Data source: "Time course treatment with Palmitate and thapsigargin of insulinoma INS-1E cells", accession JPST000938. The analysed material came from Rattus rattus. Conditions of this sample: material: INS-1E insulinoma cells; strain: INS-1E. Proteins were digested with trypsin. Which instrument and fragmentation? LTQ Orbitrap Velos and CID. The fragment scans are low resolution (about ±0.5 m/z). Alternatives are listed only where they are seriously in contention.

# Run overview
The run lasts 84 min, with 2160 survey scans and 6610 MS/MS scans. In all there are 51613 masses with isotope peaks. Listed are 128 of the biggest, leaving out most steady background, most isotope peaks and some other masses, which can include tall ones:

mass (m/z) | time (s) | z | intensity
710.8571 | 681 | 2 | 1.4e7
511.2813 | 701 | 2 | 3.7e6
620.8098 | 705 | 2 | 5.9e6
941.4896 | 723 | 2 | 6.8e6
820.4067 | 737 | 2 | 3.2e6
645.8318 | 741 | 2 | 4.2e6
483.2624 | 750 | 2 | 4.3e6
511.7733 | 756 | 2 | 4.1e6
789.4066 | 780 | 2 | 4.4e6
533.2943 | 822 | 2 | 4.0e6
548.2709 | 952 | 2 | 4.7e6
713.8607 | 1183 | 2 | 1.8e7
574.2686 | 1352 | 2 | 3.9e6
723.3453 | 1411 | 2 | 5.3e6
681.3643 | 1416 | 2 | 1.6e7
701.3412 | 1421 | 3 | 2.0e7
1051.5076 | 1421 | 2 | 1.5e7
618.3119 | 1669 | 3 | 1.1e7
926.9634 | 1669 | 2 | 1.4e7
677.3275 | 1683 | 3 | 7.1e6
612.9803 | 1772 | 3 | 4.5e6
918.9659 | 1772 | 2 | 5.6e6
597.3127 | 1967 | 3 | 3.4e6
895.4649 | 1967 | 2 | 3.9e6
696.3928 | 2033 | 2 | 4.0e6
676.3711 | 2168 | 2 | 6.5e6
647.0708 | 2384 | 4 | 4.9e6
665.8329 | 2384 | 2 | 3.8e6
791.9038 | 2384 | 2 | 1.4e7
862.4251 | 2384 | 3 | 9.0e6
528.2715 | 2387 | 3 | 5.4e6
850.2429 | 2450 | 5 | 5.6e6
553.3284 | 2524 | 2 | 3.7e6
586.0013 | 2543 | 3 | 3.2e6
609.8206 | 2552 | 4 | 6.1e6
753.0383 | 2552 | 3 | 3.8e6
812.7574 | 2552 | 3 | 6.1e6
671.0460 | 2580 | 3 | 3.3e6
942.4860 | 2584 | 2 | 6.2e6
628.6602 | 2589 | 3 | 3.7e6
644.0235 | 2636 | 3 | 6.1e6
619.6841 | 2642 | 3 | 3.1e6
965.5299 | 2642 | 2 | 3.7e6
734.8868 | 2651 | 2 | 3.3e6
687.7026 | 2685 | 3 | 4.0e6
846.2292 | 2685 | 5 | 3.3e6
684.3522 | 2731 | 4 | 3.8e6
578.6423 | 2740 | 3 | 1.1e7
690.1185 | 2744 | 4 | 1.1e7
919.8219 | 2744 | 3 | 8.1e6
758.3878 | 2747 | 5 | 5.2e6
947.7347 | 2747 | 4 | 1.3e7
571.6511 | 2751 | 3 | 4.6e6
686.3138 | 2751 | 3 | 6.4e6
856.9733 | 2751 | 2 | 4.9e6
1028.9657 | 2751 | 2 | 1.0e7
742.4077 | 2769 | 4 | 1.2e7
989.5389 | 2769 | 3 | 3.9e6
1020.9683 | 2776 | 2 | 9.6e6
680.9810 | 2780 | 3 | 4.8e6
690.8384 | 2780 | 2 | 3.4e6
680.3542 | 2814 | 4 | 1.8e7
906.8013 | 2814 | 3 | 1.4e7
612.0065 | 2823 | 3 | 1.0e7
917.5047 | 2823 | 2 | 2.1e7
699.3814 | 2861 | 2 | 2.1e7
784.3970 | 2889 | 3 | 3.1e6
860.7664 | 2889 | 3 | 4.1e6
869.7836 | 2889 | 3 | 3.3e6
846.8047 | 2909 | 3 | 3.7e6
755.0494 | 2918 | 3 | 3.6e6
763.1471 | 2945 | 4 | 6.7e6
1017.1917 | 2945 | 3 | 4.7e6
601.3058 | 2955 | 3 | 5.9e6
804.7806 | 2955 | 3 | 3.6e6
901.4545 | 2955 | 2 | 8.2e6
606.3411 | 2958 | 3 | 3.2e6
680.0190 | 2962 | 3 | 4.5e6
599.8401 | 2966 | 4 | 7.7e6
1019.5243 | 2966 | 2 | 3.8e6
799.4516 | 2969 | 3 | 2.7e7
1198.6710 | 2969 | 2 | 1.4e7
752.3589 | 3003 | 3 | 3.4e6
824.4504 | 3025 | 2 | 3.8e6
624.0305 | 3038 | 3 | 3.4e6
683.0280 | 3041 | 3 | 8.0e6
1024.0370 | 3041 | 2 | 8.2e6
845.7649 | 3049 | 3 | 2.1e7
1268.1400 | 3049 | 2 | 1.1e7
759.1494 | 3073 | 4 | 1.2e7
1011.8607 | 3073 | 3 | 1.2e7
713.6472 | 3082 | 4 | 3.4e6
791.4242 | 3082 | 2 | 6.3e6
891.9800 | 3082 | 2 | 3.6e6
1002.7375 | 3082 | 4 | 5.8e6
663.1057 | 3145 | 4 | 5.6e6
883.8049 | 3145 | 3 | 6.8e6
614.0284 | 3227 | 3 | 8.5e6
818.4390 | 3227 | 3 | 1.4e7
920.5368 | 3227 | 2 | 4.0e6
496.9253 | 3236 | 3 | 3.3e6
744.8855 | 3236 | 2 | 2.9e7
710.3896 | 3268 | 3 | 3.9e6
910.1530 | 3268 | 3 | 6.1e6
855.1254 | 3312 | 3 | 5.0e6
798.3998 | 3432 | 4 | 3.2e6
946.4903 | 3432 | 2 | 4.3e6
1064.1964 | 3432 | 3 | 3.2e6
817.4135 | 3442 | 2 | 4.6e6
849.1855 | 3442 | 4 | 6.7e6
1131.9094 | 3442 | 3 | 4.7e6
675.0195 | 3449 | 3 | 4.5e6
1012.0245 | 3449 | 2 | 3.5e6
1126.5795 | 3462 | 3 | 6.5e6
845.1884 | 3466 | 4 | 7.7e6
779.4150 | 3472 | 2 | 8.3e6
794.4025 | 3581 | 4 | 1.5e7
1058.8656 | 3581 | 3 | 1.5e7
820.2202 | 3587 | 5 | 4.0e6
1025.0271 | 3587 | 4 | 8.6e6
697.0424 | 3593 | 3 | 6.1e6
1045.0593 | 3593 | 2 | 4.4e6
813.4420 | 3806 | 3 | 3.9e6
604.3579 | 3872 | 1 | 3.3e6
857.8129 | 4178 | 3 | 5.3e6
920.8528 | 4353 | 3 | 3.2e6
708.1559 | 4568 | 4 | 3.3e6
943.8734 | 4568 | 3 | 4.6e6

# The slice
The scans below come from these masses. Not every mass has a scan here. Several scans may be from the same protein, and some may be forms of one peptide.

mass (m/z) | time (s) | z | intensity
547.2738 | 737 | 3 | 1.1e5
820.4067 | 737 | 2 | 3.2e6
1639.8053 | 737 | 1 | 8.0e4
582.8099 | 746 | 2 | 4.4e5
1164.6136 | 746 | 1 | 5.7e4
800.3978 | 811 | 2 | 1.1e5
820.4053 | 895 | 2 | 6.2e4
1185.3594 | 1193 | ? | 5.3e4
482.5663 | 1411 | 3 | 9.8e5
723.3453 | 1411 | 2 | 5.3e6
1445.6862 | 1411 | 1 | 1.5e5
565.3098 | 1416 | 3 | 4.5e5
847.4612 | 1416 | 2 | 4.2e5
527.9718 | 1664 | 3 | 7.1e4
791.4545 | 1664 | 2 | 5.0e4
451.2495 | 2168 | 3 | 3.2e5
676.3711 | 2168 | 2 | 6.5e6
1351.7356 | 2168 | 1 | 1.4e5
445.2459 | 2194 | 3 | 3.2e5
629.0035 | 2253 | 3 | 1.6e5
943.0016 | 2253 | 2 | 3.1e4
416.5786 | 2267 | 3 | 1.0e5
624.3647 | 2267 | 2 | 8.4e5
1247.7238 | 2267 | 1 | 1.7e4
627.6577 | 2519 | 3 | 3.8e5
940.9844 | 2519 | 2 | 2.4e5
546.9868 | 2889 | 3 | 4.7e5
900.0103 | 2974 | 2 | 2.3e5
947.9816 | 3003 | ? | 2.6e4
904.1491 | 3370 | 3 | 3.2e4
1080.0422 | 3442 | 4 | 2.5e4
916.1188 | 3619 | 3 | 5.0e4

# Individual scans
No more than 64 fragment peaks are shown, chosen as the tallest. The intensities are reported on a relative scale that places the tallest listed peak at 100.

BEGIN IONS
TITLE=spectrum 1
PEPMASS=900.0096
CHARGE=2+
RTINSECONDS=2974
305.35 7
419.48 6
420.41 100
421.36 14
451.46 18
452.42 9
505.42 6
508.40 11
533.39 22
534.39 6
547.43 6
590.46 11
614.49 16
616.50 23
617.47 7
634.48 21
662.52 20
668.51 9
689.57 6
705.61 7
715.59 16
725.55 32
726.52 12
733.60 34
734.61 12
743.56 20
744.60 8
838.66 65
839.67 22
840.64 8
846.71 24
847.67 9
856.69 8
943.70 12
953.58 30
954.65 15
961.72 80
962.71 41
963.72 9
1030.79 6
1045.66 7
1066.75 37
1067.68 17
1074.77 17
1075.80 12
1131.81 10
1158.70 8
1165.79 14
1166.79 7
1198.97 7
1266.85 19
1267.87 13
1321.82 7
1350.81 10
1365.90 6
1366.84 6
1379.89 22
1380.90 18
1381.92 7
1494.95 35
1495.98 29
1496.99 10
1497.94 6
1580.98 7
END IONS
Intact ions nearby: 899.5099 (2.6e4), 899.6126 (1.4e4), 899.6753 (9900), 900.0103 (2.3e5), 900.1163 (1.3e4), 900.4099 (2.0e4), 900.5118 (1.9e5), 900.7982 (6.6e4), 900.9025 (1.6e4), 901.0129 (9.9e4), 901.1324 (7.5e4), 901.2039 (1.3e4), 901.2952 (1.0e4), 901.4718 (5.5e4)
Best match: (itraq8)-DITVLDLGC(cam)GK(itraq8) (firm, 99%)
Marked peaks: 451.46 (y1); 508.40 (y2); 668.51 (y3); 725.55 (y4); 838.66 (y5); 953.58 (y6); 1066.75 (y7); 1165.79 (y8); 1266.85 (y9); 1379.89 (y10); 420.41 (b1); 533.39 (b2); 634.48 (b3); 733.60 (b4); 846.71 (b5); 961.72 (b6); 1074.77 (b7); 1131.81 (b8); 616.50 (b3-H2O); 715.59 (b4-H2O); 943.70 (b6-H2O); 505.42 (a2); 705.61 (a4); 421.36 (b1 iso1); 534.39 (b2 iso1); 726.52 (y4 iso1); 734.61 (b4 iso1); 839.67 (y5 iso1); 847.67 (b5 iso1); 954.65 (y6 iso1); 962.71 (b6 iso1); 1067.68 (y7 iso1); 1075.80 (b7 iso1); 1166.79 (y8 iso1); 1267.87 (y9 iso1); 1380.90 (y10 iso1)

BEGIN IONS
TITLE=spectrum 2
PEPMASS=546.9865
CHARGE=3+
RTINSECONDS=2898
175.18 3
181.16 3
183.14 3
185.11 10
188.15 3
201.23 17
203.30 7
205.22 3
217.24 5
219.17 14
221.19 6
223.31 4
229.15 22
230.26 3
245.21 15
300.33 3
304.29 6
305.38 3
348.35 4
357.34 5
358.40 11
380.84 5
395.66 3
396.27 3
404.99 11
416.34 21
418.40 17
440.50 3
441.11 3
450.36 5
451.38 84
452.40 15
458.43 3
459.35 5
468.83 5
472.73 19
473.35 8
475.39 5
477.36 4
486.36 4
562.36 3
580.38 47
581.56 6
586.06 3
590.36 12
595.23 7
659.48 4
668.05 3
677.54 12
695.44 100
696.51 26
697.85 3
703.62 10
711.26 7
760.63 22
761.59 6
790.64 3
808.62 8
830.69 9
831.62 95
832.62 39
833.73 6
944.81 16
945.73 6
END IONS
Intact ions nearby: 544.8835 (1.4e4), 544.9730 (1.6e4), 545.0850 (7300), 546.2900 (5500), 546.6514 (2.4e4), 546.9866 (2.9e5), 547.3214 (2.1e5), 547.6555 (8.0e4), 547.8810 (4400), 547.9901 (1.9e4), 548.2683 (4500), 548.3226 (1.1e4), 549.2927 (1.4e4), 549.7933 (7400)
Best match: (itraq8)-LGDLGAIDEK(itraq8) (firm, 99%)
Marked peaks: 451.38 (y1); 580.38 (y2); 695.44 (y3); 808.62 (y4); 404.99 (y4^2+); 440.50 (y5^2+); 468.83 (y6^2+); 418.40 (b1); 475.39 (b2); 590.36 (b3); 703.62 (b4); 760.63 (b5); 380.84 (b5^2+); 831.62 (b6); 416.34 (b6^2+); 944.81 (b7); 472.73 (b7^2+); 677.54 (y3-H2O); 790.64 (y4-H2O); 452.40 (y1 iso1); 581.56 (y2 iso1); 696.51 (y3 iso1); 761.59 (b5 iso1); 832.62 (b6 iso1); 945.73 (b7 iso1)

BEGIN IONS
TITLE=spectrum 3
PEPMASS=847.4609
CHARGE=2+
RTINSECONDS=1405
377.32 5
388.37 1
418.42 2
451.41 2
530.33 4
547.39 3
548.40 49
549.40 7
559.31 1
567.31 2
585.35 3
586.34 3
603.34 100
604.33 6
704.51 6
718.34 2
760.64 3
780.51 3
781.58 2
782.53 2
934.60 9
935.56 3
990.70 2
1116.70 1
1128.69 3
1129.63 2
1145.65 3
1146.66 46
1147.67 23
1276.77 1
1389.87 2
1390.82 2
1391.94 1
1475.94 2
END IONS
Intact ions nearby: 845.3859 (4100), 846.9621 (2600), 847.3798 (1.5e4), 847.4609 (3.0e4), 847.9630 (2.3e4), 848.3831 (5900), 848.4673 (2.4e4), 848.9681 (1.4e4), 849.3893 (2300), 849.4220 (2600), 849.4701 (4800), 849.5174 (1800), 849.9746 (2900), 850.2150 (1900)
Best match: (itraq8)-IGNDTEPDPK(itraq8) (firm, 99%)
Marked peaks: 451.41 (y1); 548.40 (y2); 760.64 (y4); 990.70 (y6); 1276.77 (y9); 418.42 (b1); 704.51 (b4); 934.60 (b6); 1146.66 (b8); 530.33 (y2-H2O); 1128.69 (b8-H2O); 549.40 (y2 iso1); 935.56 (b6 iso1); 1147.67 (b8 iso1)

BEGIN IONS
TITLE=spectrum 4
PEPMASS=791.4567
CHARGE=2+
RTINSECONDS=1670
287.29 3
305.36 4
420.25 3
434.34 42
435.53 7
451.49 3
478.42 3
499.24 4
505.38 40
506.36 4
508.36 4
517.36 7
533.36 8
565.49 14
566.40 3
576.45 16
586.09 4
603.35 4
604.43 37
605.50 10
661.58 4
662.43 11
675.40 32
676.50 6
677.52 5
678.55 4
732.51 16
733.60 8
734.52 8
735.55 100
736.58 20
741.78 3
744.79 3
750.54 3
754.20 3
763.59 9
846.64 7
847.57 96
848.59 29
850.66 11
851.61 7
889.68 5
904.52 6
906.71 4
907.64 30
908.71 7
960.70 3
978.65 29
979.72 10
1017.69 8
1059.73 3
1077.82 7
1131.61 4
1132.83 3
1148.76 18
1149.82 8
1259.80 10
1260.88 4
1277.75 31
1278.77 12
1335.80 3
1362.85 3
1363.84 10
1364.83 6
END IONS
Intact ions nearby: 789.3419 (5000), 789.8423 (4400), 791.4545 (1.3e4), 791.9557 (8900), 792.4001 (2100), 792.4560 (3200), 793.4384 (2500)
Best match: (itraq8)-EAVAGN(deam)GIGGK(itraq8) (firm, 99%)
Marked peaks: 451.49 (y1); 508.36 (y2); 565.49 (y3); 678.55 (y4); 735.55 (y5); 850.66 (y6); 907.64 (y7); 978.65 (y8); 1077.82 (y9); 1148.76 (y10); 434.34 (b1); 505.38 (b2); 604.43 (b3); 675.40 (b4); 732.51 (b5); 847.57 (b6); 904.52 (b7); 1017.69 (b8); 1131.61 (b10); 661.58 (y4-NH3); 889.68 (y7-H2O); 960.70 (y8-H2O); 1059.73 (y9-H2O); 576.45 (a3); 435.53 (b1 iso1); 506.36 (b2 iso1); 566.40 (y3 iso1); 605.50 (b3 iso1); 676.50 (b4 iso1); 733.60 (b5 iso1); 736.58 (y5 iso1); 848.59 (b6 iso1); 851.61 (y6 iso1); 908.71 (y7 iso1); 979.72 (y8 iso1); 1149.82 (y10 iso1)

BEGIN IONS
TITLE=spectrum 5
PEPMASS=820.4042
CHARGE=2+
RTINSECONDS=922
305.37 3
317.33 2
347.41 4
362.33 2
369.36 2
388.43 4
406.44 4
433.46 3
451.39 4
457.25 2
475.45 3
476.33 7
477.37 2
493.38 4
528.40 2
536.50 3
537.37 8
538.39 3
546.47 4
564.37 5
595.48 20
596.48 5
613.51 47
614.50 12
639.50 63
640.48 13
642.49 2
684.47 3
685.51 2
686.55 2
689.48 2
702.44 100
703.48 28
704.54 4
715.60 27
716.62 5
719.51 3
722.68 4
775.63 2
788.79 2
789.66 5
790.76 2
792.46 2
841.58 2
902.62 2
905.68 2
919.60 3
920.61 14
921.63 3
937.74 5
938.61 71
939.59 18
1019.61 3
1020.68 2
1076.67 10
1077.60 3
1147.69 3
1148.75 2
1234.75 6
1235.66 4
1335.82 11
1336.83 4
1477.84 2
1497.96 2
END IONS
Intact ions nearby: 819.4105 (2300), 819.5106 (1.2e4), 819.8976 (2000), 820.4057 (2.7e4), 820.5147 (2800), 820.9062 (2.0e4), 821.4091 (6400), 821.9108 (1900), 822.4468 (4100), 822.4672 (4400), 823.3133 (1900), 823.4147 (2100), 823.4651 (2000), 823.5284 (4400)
Best match: (itraq8)-TSAGTTDPEEATR (firm, 99%)
Marked peaks: 347.41 (y3); 476.33 (y4); 702.44 (y6); 1019.61 (y9); 1076.67 (y10); 1147.69 (y11); 1234.75 (y12); 406.44 (b1); 493.38 (b2); 564.37 (b3); 722.68 (b5); 938.61 (b7); 684.47 (y6-H2O); 475.45 (b2-H2O); 546.47 (b3-H2O); 920.61 (b7-H2O); 536.50 (a3); 477.37 (y4 iso1); 703.48 (y6 iso1); 921.63 (b7-H2O iso1); 939.59 (b7 iso1); 1020.68 (y9 iso1); 1077.60 (y10 iso1); 1148.75 (y11 iso1); 1235.66 (y12 iso1)

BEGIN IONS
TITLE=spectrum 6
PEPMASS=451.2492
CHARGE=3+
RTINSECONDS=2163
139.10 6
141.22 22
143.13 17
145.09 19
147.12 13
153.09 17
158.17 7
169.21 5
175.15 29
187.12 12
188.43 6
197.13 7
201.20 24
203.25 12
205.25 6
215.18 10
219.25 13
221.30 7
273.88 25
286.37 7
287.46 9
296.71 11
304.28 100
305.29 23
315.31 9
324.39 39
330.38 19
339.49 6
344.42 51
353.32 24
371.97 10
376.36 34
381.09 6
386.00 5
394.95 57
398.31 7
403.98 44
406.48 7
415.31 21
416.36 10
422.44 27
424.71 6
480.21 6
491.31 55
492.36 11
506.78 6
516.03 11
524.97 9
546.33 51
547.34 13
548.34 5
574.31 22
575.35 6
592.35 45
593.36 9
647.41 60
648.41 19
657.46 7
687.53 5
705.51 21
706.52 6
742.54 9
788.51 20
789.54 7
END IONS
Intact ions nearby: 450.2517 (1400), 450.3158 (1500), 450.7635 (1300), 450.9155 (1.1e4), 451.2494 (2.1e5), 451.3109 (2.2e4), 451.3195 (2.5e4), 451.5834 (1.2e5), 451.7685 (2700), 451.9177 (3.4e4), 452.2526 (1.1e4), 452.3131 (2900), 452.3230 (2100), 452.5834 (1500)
Best match: (itraq8)-ADTLTLEER (firm, 99%)
Marked peaks: 175.15 (y1); 304.28 (y2); 546.33 (y4); 273.88 (y4^2+); 647.41 (y5); 324.39 (y5^2+); 376.36 (b1); 491.31 (b2); 592.35 (b3); 705.51 (b4); 353.32 (b4^2+); 403.98 (b5^2+); 524.97 (b7^2+); 158.17 (y1-NH3); 422.44 (y7-H2O^2+); 574.31 (b3-H2O); 687.53 (b4-H2O); 344.42 (b4-H2O^2+); 788.51 (b5-H2O); 394.95 (b5-H2O^2+); 516.03 (b7-H2O^2+); 492.36 (b2 iso1); 547.34 (y4 iso1); 575.35 (b3-H2O iso1); 593.36 (b3 iso1); 648.41 (y5 iso1); 706.52 (b4 iso1); 789.54 (b5-H2O iso1)

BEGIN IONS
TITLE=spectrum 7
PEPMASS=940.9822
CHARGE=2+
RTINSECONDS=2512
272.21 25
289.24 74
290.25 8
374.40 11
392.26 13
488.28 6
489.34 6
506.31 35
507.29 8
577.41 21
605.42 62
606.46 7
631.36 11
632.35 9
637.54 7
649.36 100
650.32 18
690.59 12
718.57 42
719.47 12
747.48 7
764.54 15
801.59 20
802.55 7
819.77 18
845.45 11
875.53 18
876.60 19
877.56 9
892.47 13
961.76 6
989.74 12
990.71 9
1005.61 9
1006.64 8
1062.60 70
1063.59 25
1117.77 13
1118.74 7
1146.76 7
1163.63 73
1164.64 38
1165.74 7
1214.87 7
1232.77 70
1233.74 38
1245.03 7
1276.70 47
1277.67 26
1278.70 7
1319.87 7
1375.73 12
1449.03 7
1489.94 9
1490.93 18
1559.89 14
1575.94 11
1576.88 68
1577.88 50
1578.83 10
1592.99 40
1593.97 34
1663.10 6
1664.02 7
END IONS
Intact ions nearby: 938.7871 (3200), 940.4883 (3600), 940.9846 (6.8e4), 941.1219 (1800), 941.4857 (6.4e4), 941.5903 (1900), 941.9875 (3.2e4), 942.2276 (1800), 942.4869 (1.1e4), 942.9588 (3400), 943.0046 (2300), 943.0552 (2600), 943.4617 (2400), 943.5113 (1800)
Best match: (itraq8)-SNVLTGLQDSSADNR (firm, 99%)
Marked peaks: 289.24 (y2); 649.36 (y6); 764.54 (y7); 892.47 (y8); 1005.61 (y9); 1062.60 (y10); 1163.63 (y11); 1276.70 (y12); 1375.73 (y13); 1489.94 (y14); 392.26 (b1); 506.31 (b2); 605.42 (b3); 718.57 (b4); 819.77 (b5); 876.60 (b6); 989.74 (b7); 1117.77 (b8); 1232.77 (b9); 1319.87 (b10); 1592.99 (b13); 272.21 (y2-NH3); 631.36 (y6-H2O); 747.48 (y7-NH3); 875.53 (y8-NH3); 488.28 (b2-H2O); 489.34 (b2-NH3); 801.59 (b5-H2O); 1214.87 (b9-H2O); 1575.94 (b13-NH3); 577.41 (a3); 690.59 (a4); 961.76 (a7); 507.29 (b2 iso1); 606.46 (b3 iso1); 650.32 (y6 iso1); 719.47 (b4 iso1); 877.56 (b6 iso1); 990.71 (b7 iso1); 1063.59 (y10 iso1); 1118.74 (b8 iso1); 1164.64 (y11 iso1); 1233.74 (b9 iso1); 1277.67 (y12 iso1); 1593.97 (b13 iso1)

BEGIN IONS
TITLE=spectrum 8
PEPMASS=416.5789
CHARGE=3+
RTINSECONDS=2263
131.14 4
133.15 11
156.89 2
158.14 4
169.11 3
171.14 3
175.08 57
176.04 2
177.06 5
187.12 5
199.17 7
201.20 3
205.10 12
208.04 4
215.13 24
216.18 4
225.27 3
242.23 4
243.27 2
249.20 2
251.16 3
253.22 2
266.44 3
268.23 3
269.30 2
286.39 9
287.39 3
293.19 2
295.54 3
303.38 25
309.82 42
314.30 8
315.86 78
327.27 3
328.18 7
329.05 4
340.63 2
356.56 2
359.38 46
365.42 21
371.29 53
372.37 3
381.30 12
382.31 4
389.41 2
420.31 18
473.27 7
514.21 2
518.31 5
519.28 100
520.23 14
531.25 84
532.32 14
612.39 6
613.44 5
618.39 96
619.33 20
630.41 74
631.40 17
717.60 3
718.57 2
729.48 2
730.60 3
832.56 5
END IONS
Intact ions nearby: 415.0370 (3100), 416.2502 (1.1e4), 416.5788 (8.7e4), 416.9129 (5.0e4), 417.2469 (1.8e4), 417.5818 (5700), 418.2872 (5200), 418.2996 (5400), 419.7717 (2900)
Best match: (itraq8)-DVVVDIQR (firm, 99%)
Marked peaks: 175.08 (y1); 303.38 (y2); 531.25 (y4); 630.41 (y5); 315.86 (y5^2+); 729.48 (y6); 365.42 (y6^2+); 420.31 (b1); 519.28 (b2); 618.39 (b3); 309.82 (b3^2+); 717.60 (b4); 359.38 (b4^2+); 832.56 (b5); 473.27 (b6^2+); 158.14 (y1-NH3); 612.39 (y5-H2O); 520.23 (b2 iso1); 532.32 (y4 iso1); 619.33 (b3 iso1); 631.40 (y5 iso1)

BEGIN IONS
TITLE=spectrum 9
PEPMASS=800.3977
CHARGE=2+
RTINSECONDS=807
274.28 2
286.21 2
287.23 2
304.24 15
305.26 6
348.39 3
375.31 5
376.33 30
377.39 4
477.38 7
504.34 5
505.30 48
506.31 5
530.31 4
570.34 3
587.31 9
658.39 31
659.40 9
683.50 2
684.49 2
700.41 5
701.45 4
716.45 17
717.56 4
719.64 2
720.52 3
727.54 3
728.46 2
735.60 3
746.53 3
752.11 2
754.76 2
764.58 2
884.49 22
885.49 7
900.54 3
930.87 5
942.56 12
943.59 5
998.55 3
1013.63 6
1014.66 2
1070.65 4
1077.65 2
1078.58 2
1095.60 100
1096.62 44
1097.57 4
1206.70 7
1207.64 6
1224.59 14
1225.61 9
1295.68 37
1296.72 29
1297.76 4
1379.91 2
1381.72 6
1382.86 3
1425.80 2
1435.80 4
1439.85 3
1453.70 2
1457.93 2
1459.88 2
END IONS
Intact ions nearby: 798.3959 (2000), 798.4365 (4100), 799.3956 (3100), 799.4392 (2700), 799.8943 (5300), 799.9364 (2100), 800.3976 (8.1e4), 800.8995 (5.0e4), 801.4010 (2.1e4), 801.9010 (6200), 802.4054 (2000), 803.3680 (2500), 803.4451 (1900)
Best match: (itraq8)-AEPNPEAGPEER (firm, 99%)
Marked peaks: 304.24 (y2); 530.31 (y4); 587.31 (y5); 658.39 (y6); 884.49 (y8); 998.55 (y9); 1095.60 (y10); 1224.59 (y11); 376.33 (b1); 505.30 (b2); 716.45 (b4); 942.56 (b6); 1013.63 (b7); 1070.65 (b8); 1296.72 (b10); 1425.80 (b11); 286.21 (y2-H2O); 287.23 (y2-NH3); 570.34 (y5-NH3); 1077.65 (y10-H2O); 1206.70 (y11-H2O); 348.39 (a1); 477.38 (a2); 377.39 (b1 iso1); 506.31 (b2 iso1); 659.40 (y6 iso1); 717.56 (b4 iso1); 885.49 (y8 iso1); 943.59 (b6 iso1); 1014.66 (b7 iso1); 1096.62 (y10 iso1); 1225.61 (y11 iso1); 1297.76 (b10 iso1)

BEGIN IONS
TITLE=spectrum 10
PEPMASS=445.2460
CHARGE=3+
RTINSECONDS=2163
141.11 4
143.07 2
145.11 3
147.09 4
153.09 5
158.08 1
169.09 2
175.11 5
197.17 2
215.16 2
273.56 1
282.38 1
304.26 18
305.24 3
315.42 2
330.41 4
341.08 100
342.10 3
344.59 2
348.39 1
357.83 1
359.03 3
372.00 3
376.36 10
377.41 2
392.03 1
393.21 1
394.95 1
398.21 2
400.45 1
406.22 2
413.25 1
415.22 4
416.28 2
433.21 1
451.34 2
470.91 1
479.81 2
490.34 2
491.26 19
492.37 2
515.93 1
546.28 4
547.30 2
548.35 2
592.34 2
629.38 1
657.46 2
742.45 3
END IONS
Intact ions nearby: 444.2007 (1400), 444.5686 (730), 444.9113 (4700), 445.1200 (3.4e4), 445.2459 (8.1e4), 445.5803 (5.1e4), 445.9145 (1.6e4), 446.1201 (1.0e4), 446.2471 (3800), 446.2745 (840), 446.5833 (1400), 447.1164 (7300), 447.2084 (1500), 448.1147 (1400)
Against scan 6, this peptide measures about 18.01 Da lighter. Recurring here: that scan's b1, b2, b3, y1, y2 and y4. Shifted by that mass, divided by the ion's charge: scan 6's y5^2+ to 315.42.
Best match: (itraq8)-ADTLT(-h2o)LEER (good, 85%) / other (speculative, 15%)
Marked peaks: 175.11 (y1); 304.26 (y2); 546.28 (y4); 315.42 (y5^2+); 742.45 (y6); 376.36 (b1); 491.26 (b2); 592.34 (b3); 415.22 (y3-H2O); 377.41 (b1 iso1); 492.37 (b2 iso1); 547.30 (y4 iso1)

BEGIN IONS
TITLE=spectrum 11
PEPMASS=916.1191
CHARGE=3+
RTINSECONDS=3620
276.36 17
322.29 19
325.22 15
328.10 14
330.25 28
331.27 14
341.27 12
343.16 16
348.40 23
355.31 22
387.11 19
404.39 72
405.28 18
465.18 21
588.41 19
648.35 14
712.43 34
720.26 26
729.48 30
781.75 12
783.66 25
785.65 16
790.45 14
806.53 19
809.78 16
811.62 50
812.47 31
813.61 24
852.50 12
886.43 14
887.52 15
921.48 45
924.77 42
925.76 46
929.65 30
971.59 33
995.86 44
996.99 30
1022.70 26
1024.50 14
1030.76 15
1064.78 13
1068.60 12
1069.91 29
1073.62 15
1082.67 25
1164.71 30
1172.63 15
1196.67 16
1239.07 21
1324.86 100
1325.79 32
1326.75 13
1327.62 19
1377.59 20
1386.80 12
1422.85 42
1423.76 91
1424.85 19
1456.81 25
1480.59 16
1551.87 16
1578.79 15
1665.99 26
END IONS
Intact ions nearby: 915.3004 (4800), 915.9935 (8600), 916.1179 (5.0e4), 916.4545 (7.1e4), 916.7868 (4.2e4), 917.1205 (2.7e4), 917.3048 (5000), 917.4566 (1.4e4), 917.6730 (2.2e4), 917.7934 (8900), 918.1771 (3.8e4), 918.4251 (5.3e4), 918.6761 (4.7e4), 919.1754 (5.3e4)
Best match: (itraq8)-FM(ox)LVLASNQPEQFDW(diox)AINDR (good, 90%)
Marked peaks: 404.39 (y3); 588.41 (y5); 806.53 (y6); 921.48 (y7); 1068.60 (y8); 1196.67 (y9); 1422.85 (y11); 811.62 (b4); 924.77 (b5); 995.86 (b6); 1082.67 (b7); 1324.86 (b9); 1064.78 (b7-H2O); 783.66 (a4); 405.28 (y3 iso1); 812.47 (b4 iso1); 996.99 (b6 iso1)

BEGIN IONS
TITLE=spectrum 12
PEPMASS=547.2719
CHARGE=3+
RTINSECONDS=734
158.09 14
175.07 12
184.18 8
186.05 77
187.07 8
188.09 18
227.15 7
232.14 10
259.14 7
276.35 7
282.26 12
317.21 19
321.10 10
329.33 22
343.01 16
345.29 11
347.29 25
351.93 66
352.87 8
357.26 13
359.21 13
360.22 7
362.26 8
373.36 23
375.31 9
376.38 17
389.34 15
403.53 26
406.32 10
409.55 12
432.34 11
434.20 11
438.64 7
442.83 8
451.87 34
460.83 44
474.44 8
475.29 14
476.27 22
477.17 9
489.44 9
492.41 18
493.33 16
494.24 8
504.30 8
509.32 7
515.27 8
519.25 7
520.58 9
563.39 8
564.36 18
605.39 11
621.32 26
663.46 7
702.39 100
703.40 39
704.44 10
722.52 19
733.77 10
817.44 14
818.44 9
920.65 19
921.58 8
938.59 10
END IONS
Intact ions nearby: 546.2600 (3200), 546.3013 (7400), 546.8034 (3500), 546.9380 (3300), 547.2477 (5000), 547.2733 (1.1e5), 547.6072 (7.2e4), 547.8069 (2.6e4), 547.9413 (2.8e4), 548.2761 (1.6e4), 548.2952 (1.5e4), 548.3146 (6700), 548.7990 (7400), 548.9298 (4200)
The same neutral mass as scan 5, in a different charge state, but 3 min earlier. Recurring here: scan 5's b1, b3, b5, b7, y3, y4 and y6.
Best match: (itraq8)-TSAGTTDPEEATR (firm, 99%)
Marked peaks: 175.07 (y1); 347.29 (y3); 476.27 (y4); 605.39 (y5); 702.39 (y6); 351.93 (y6^2+); 817.44 (y7); 409.55 (y7^2+); 406.32 (b1); 564.36 (b3); 621.32 (b4); 722.52 (b5); 938.59 (b7); 158.09 (y1-NH3); 259.14 (y2-NH3); 475.29 (b2-H2O); 460.83 (b7-H2O^2+); 509.32 (b8-H2O^2+); 477.17 (y4 iso1); 703.40 (y6 iso1); 818.44 (y7 iso1)

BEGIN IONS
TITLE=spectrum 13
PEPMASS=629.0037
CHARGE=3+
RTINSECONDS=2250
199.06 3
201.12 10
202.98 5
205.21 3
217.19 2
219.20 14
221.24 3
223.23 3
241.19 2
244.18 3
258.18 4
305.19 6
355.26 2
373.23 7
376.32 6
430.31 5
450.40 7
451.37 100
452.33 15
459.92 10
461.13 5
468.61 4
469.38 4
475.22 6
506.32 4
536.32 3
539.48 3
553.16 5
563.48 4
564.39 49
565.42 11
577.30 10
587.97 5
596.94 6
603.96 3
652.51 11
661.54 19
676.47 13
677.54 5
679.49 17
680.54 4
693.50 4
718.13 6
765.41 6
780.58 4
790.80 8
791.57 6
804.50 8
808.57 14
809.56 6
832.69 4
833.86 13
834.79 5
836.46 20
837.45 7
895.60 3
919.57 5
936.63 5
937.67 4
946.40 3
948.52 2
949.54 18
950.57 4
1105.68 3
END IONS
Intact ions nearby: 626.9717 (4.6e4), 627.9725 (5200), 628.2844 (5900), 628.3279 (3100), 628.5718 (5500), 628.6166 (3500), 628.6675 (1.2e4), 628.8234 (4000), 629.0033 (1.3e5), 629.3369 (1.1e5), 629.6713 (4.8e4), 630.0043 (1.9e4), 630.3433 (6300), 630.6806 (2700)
Best match: (itraq8)-SNAVQDADSELK(itraq8) (good, 90%) / (itraq8)-AC(cam)GGDAIQEDLK(itraq8) (speculative, 5%)
More than one peptide fits the precursor and some of the fragments.
Marked peaks for the leading candidate: 451.37 (y1); 564.39 (y2); 693.50 (y3); 780.58 (y4); 895.60 (y5); 506.32 (b2); 577.30 (b3); 676.47 (b4); 804.50 (b5); 919.57 (b6); 1105.68 (b8); 661.54 (b10^2+); 948.52 (y6-H2O); 949.54 (y6-NH3); 652.51 (b10-H2O^2+); 452.33 (y1 iso1); 565.42 (y2 iso1); 677.54 (b4 iso1); 950.57 (y6-NH3 iso1)

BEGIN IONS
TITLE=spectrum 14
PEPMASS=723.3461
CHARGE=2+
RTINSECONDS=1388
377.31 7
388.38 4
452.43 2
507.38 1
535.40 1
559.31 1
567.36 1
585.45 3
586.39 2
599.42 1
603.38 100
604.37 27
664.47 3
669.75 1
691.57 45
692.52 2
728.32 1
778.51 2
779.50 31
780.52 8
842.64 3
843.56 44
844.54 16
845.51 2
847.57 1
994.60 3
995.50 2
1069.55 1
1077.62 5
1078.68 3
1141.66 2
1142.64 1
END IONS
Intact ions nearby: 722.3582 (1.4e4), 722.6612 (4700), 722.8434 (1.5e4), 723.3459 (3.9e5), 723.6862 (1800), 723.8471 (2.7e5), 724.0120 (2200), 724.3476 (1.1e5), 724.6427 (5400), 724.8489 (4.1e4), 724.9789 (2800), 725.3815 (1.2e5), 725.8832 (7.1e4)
Best match: (itraq8)-M(ox)FEDPETTR (firm, 99%)
Marked peaks: 377.31 (y3); 603.38 (y5); 994.60 (y8); 452.43 (b1); 599.42 (b2); 843.56 (b4); 585.45 (y5-H2O); 604.37 (y5 iso1); 844.54 (b4 iso1); 995.50 (y8 iso1)

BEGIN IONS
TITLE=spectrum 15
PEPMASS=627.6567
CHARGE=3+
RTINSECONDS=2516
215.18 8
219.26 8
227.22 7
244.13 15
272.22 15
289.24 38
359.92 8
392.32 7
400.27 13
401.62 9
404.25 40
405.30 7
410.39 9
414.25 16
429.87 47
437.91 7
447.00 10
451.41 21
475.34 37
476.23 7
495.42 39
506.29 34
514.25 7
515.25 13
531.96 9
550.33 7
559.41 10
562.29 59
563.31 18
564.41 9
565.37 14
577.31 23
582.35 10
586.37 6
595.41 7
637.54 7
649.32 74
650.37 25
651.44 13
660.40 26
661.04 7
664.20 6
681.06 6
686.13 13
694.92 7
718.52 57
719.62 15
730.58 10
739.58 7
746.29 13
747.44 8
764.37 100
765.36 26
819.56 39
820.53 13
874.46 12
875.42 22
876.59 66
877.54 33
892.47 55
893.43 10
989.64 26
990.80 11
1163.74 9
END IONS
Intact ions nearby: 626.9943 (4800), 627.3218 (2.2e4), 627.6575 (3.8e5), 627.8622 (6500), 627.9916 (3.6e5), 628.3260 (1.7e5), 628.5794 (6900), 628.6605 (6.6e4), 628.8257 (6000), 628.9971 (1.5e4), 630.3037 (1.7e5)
Same neutral mass as scan 7, at another charge and at about the same time. The peaks in common include scan 7's b5, b6, b7, y2, y6, y7, y8 and y11.
Best match: (itraq8)-SNVLTGLQDSSADNR (firm, 99%)
Marked peaks: 289.24 (y2); 404.25 (y3); 475.34 (y4); 562.29 (y5); 649.32 (y6); 764.37 (y7); 892.47 (y8); 447.00 (y8^2+); 531.96 (y10^2+); 1163.74 (y11); 582.35 (y11^2+); 392.32 (b1); 506.29 (b2); 718.52 (b4); 359.92 (b4^2+); 819.56 (b5); 410.39 (b5^2+); 876.59 (b6); 989.64 (b7); 495.42 (b7^2+); 559.41 (b8^2+); 660.40 (b10^2+); 739.58 (b12^2+); 272.22 (y2-NH3); 874.46 (y8-H2O); 875.42 (y8-NH3); 437.91 (y8-H2O^2+); 550.33 (b8-H2O^2+); 694.92 (b11-H2O^2+); 730.58 (b12-H2O^2+); 405.30 (y3 iso1); 476.23 (y4 iso1); 563.31 (y5 iso1); 650.37 (y6 iso1); 719.62 (b4 iso1); 765.36 (y7 iso1); 820.53 (b5 iso1); 877.54 (b6 iso1); 893.43 (y8 iso1); 990.80 (b7 iso1)

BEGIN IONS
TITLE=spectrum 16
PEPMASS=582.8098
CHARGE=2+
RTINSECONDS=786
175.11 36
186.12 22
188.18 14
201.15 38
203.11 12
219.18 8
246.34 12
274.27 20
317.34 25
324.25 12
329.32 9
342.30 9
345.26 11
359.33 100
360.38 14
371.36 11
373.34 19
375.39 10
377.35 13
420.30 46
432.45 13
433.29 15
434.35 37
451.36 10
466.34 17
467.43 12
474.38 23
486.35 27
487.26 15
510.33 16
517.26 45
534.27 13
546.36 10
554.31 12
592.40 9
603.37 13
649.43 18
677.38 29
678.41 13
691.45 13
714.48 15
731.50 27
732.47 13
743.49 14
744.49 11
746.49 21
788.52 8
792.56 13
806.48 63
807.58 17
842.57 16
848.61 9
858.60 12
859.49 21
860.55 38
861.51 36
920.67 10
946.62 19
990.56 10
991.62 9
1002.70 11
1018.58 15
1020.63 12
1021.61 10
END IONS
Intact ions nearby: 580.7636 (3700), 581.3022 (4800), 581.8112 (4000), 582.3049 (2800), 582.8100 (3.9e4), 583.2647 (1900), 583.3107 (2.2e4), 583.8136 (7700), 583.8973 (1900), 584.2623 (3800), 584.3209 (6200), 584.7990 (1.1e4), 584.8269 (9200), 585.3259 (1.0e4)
Best match: (itraq8)-EQEDLAR (firm, 99%)
Marked peaks: 175.11 (y1); 246.34 (y2); 359.33 (y3); 474.38 (y4); 603.37 (y5); 731.50 (y6); 434.35 (b1); 691.45 (b3); 806.48 (b4); 990.56 (b6); 342.30 (y3-NH3); 788.52 (b4-H2O); 360.38 (y3 iso1); 732.47 (y6 iso1); 807.58 (b4 iso1)

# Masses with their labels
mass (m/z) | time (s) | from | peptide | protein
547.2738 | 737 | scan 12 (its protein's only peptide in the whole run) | (itraq8)-TSAGTTDPEEATR | Map7 (rests on one peptide)
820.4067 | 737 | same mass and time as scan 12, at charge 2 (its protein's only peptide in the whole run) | (itraq8)-TSAGTTDPEEATR | Map7 (rests on one peptide)
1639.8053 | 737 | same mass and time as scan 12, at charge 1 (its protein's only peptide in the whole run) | (itraq8)-TSAGTTDPEEATR | Map7 (rests on one peptide)
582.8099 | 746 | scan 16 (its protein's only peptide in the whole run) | (itraq8)-EQEDLAR | Arfgap3 (rests on one peptide)
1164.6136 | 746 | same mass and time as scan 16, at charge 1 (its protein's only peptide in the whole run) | (itraq8)-EQEDLAR | Arfgap3 (rests on one peptide)
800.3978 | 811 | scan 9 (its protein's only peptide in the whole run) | (itraq8)-AEPNPEAGPEER | Dgkz (rests on one peptide)
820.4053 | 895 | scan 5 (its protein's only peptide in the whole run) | (itraq8)-TSAGTTDPEEATR | Map7 (rests on one peptide)
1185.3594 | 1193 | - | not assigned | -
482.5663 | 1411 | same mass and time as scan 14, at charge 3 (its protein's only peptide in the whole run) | (itraq8)-M(ox)FEDPETTR | Eif3e (rests on one peptide)
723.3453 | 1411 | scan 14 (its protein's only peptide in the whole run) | (itraq8)-M(ox)FEDPETTR | Eif3e (rests on one peptide)
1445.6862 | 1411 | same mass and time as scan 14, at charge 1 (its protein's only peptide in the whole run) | (itraq8)-M(ox)FEDPETTR | Eif3e (rests on one peptide)
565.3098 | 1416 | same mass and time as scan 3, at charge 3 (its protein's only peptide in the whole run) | (itraq8)-IGNDTEPDPK(itraq8) | Ddx18 (rests on one peptide)
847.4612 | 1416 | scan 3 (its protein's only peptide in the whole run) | (itraq8)-IGNDTEPDPK(itraq8) | Ddx18 (rests on one peptide)
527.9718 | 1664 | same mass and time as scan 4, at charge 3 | (itraq8)-EAVAGN(deam)GIGGK(itraq8) | Cbx4
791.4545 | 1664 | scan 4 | (itraq8)-EAVAGN(deam)GIGGK(itraq8) | Cbx4
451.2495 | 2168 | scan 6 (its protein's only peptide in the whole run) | (itraq8)-ADTLTLEER | Sept9 (rests on one peptide)
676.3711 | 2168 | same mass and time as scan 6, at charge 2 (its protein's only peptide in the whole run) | (itraq8)-ADTLTLEER | Sept9 (rests on one peptide)
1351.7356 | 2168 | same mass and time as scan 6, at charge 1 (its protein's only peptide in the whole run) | (itraq8)-ADTLTLEER | Sept9 (rests on one peptide)
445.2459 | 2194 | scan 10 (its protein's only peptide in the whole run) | (itraq8)-ADTLT(-h2o)LEER | Sept9 (rests on one peptide)
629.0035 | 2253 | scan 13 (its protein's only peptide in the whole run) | (itraq8)-SNAVQDADSELK(itraq8) | Zmym4 (rests on one peptide)
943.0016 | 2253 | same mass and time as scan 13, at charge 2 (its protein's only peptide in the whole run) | (itraq8)-SNAVQDADSELK(itraq8) | Zmym4 (rests on one peptide)
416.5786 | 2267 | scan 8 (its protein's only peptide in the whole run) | (itraq8)-DVVVDIQR | Nudc (rests on one peptide)
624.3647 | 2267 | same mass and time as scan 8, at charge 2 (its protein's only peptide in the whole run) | (itraq8)-DVVVDIQR | Nudc (rests on one peptide)
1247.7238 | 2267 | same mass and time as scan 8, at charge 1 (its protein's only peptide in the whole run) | (itraq8)-DVVVDIQR | Nudc (rests on one peptide)
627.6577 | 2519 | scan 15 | (itraq8)-SNVLTGLQDSSADNR | Cbx4
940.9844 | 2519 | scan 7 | (itraq8)-SNVLTGLQDSSADNR | Cbx4
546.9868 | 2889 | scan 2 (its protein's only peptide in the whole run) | (itraq8)-LGDLGAIDEK(itraq8) | Smc4 (rests on one peptide)
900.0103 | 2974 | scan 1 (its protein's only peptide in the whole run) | (itraq8)-DITVLDLGC(cam)GK(itraq8) | Rnmt (rests on one peptide)
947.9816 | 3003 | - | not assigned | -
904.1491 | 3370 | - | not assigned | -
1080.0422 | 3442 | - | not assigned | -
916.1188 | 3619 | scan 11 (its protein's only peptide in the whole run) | (itraq8)-FM(ox)LVLASNQPEQFDW(diox)AINDR | Atad3a (rests on one peptide)

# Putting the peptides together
- Scans 4, 7 and 15: 2 peptides of Chromobox 4 (Cbx4, A0A8I6ACN6, Rattus norvegicus). These scans cover residues 90-104 and 239-249 of its 551 residues.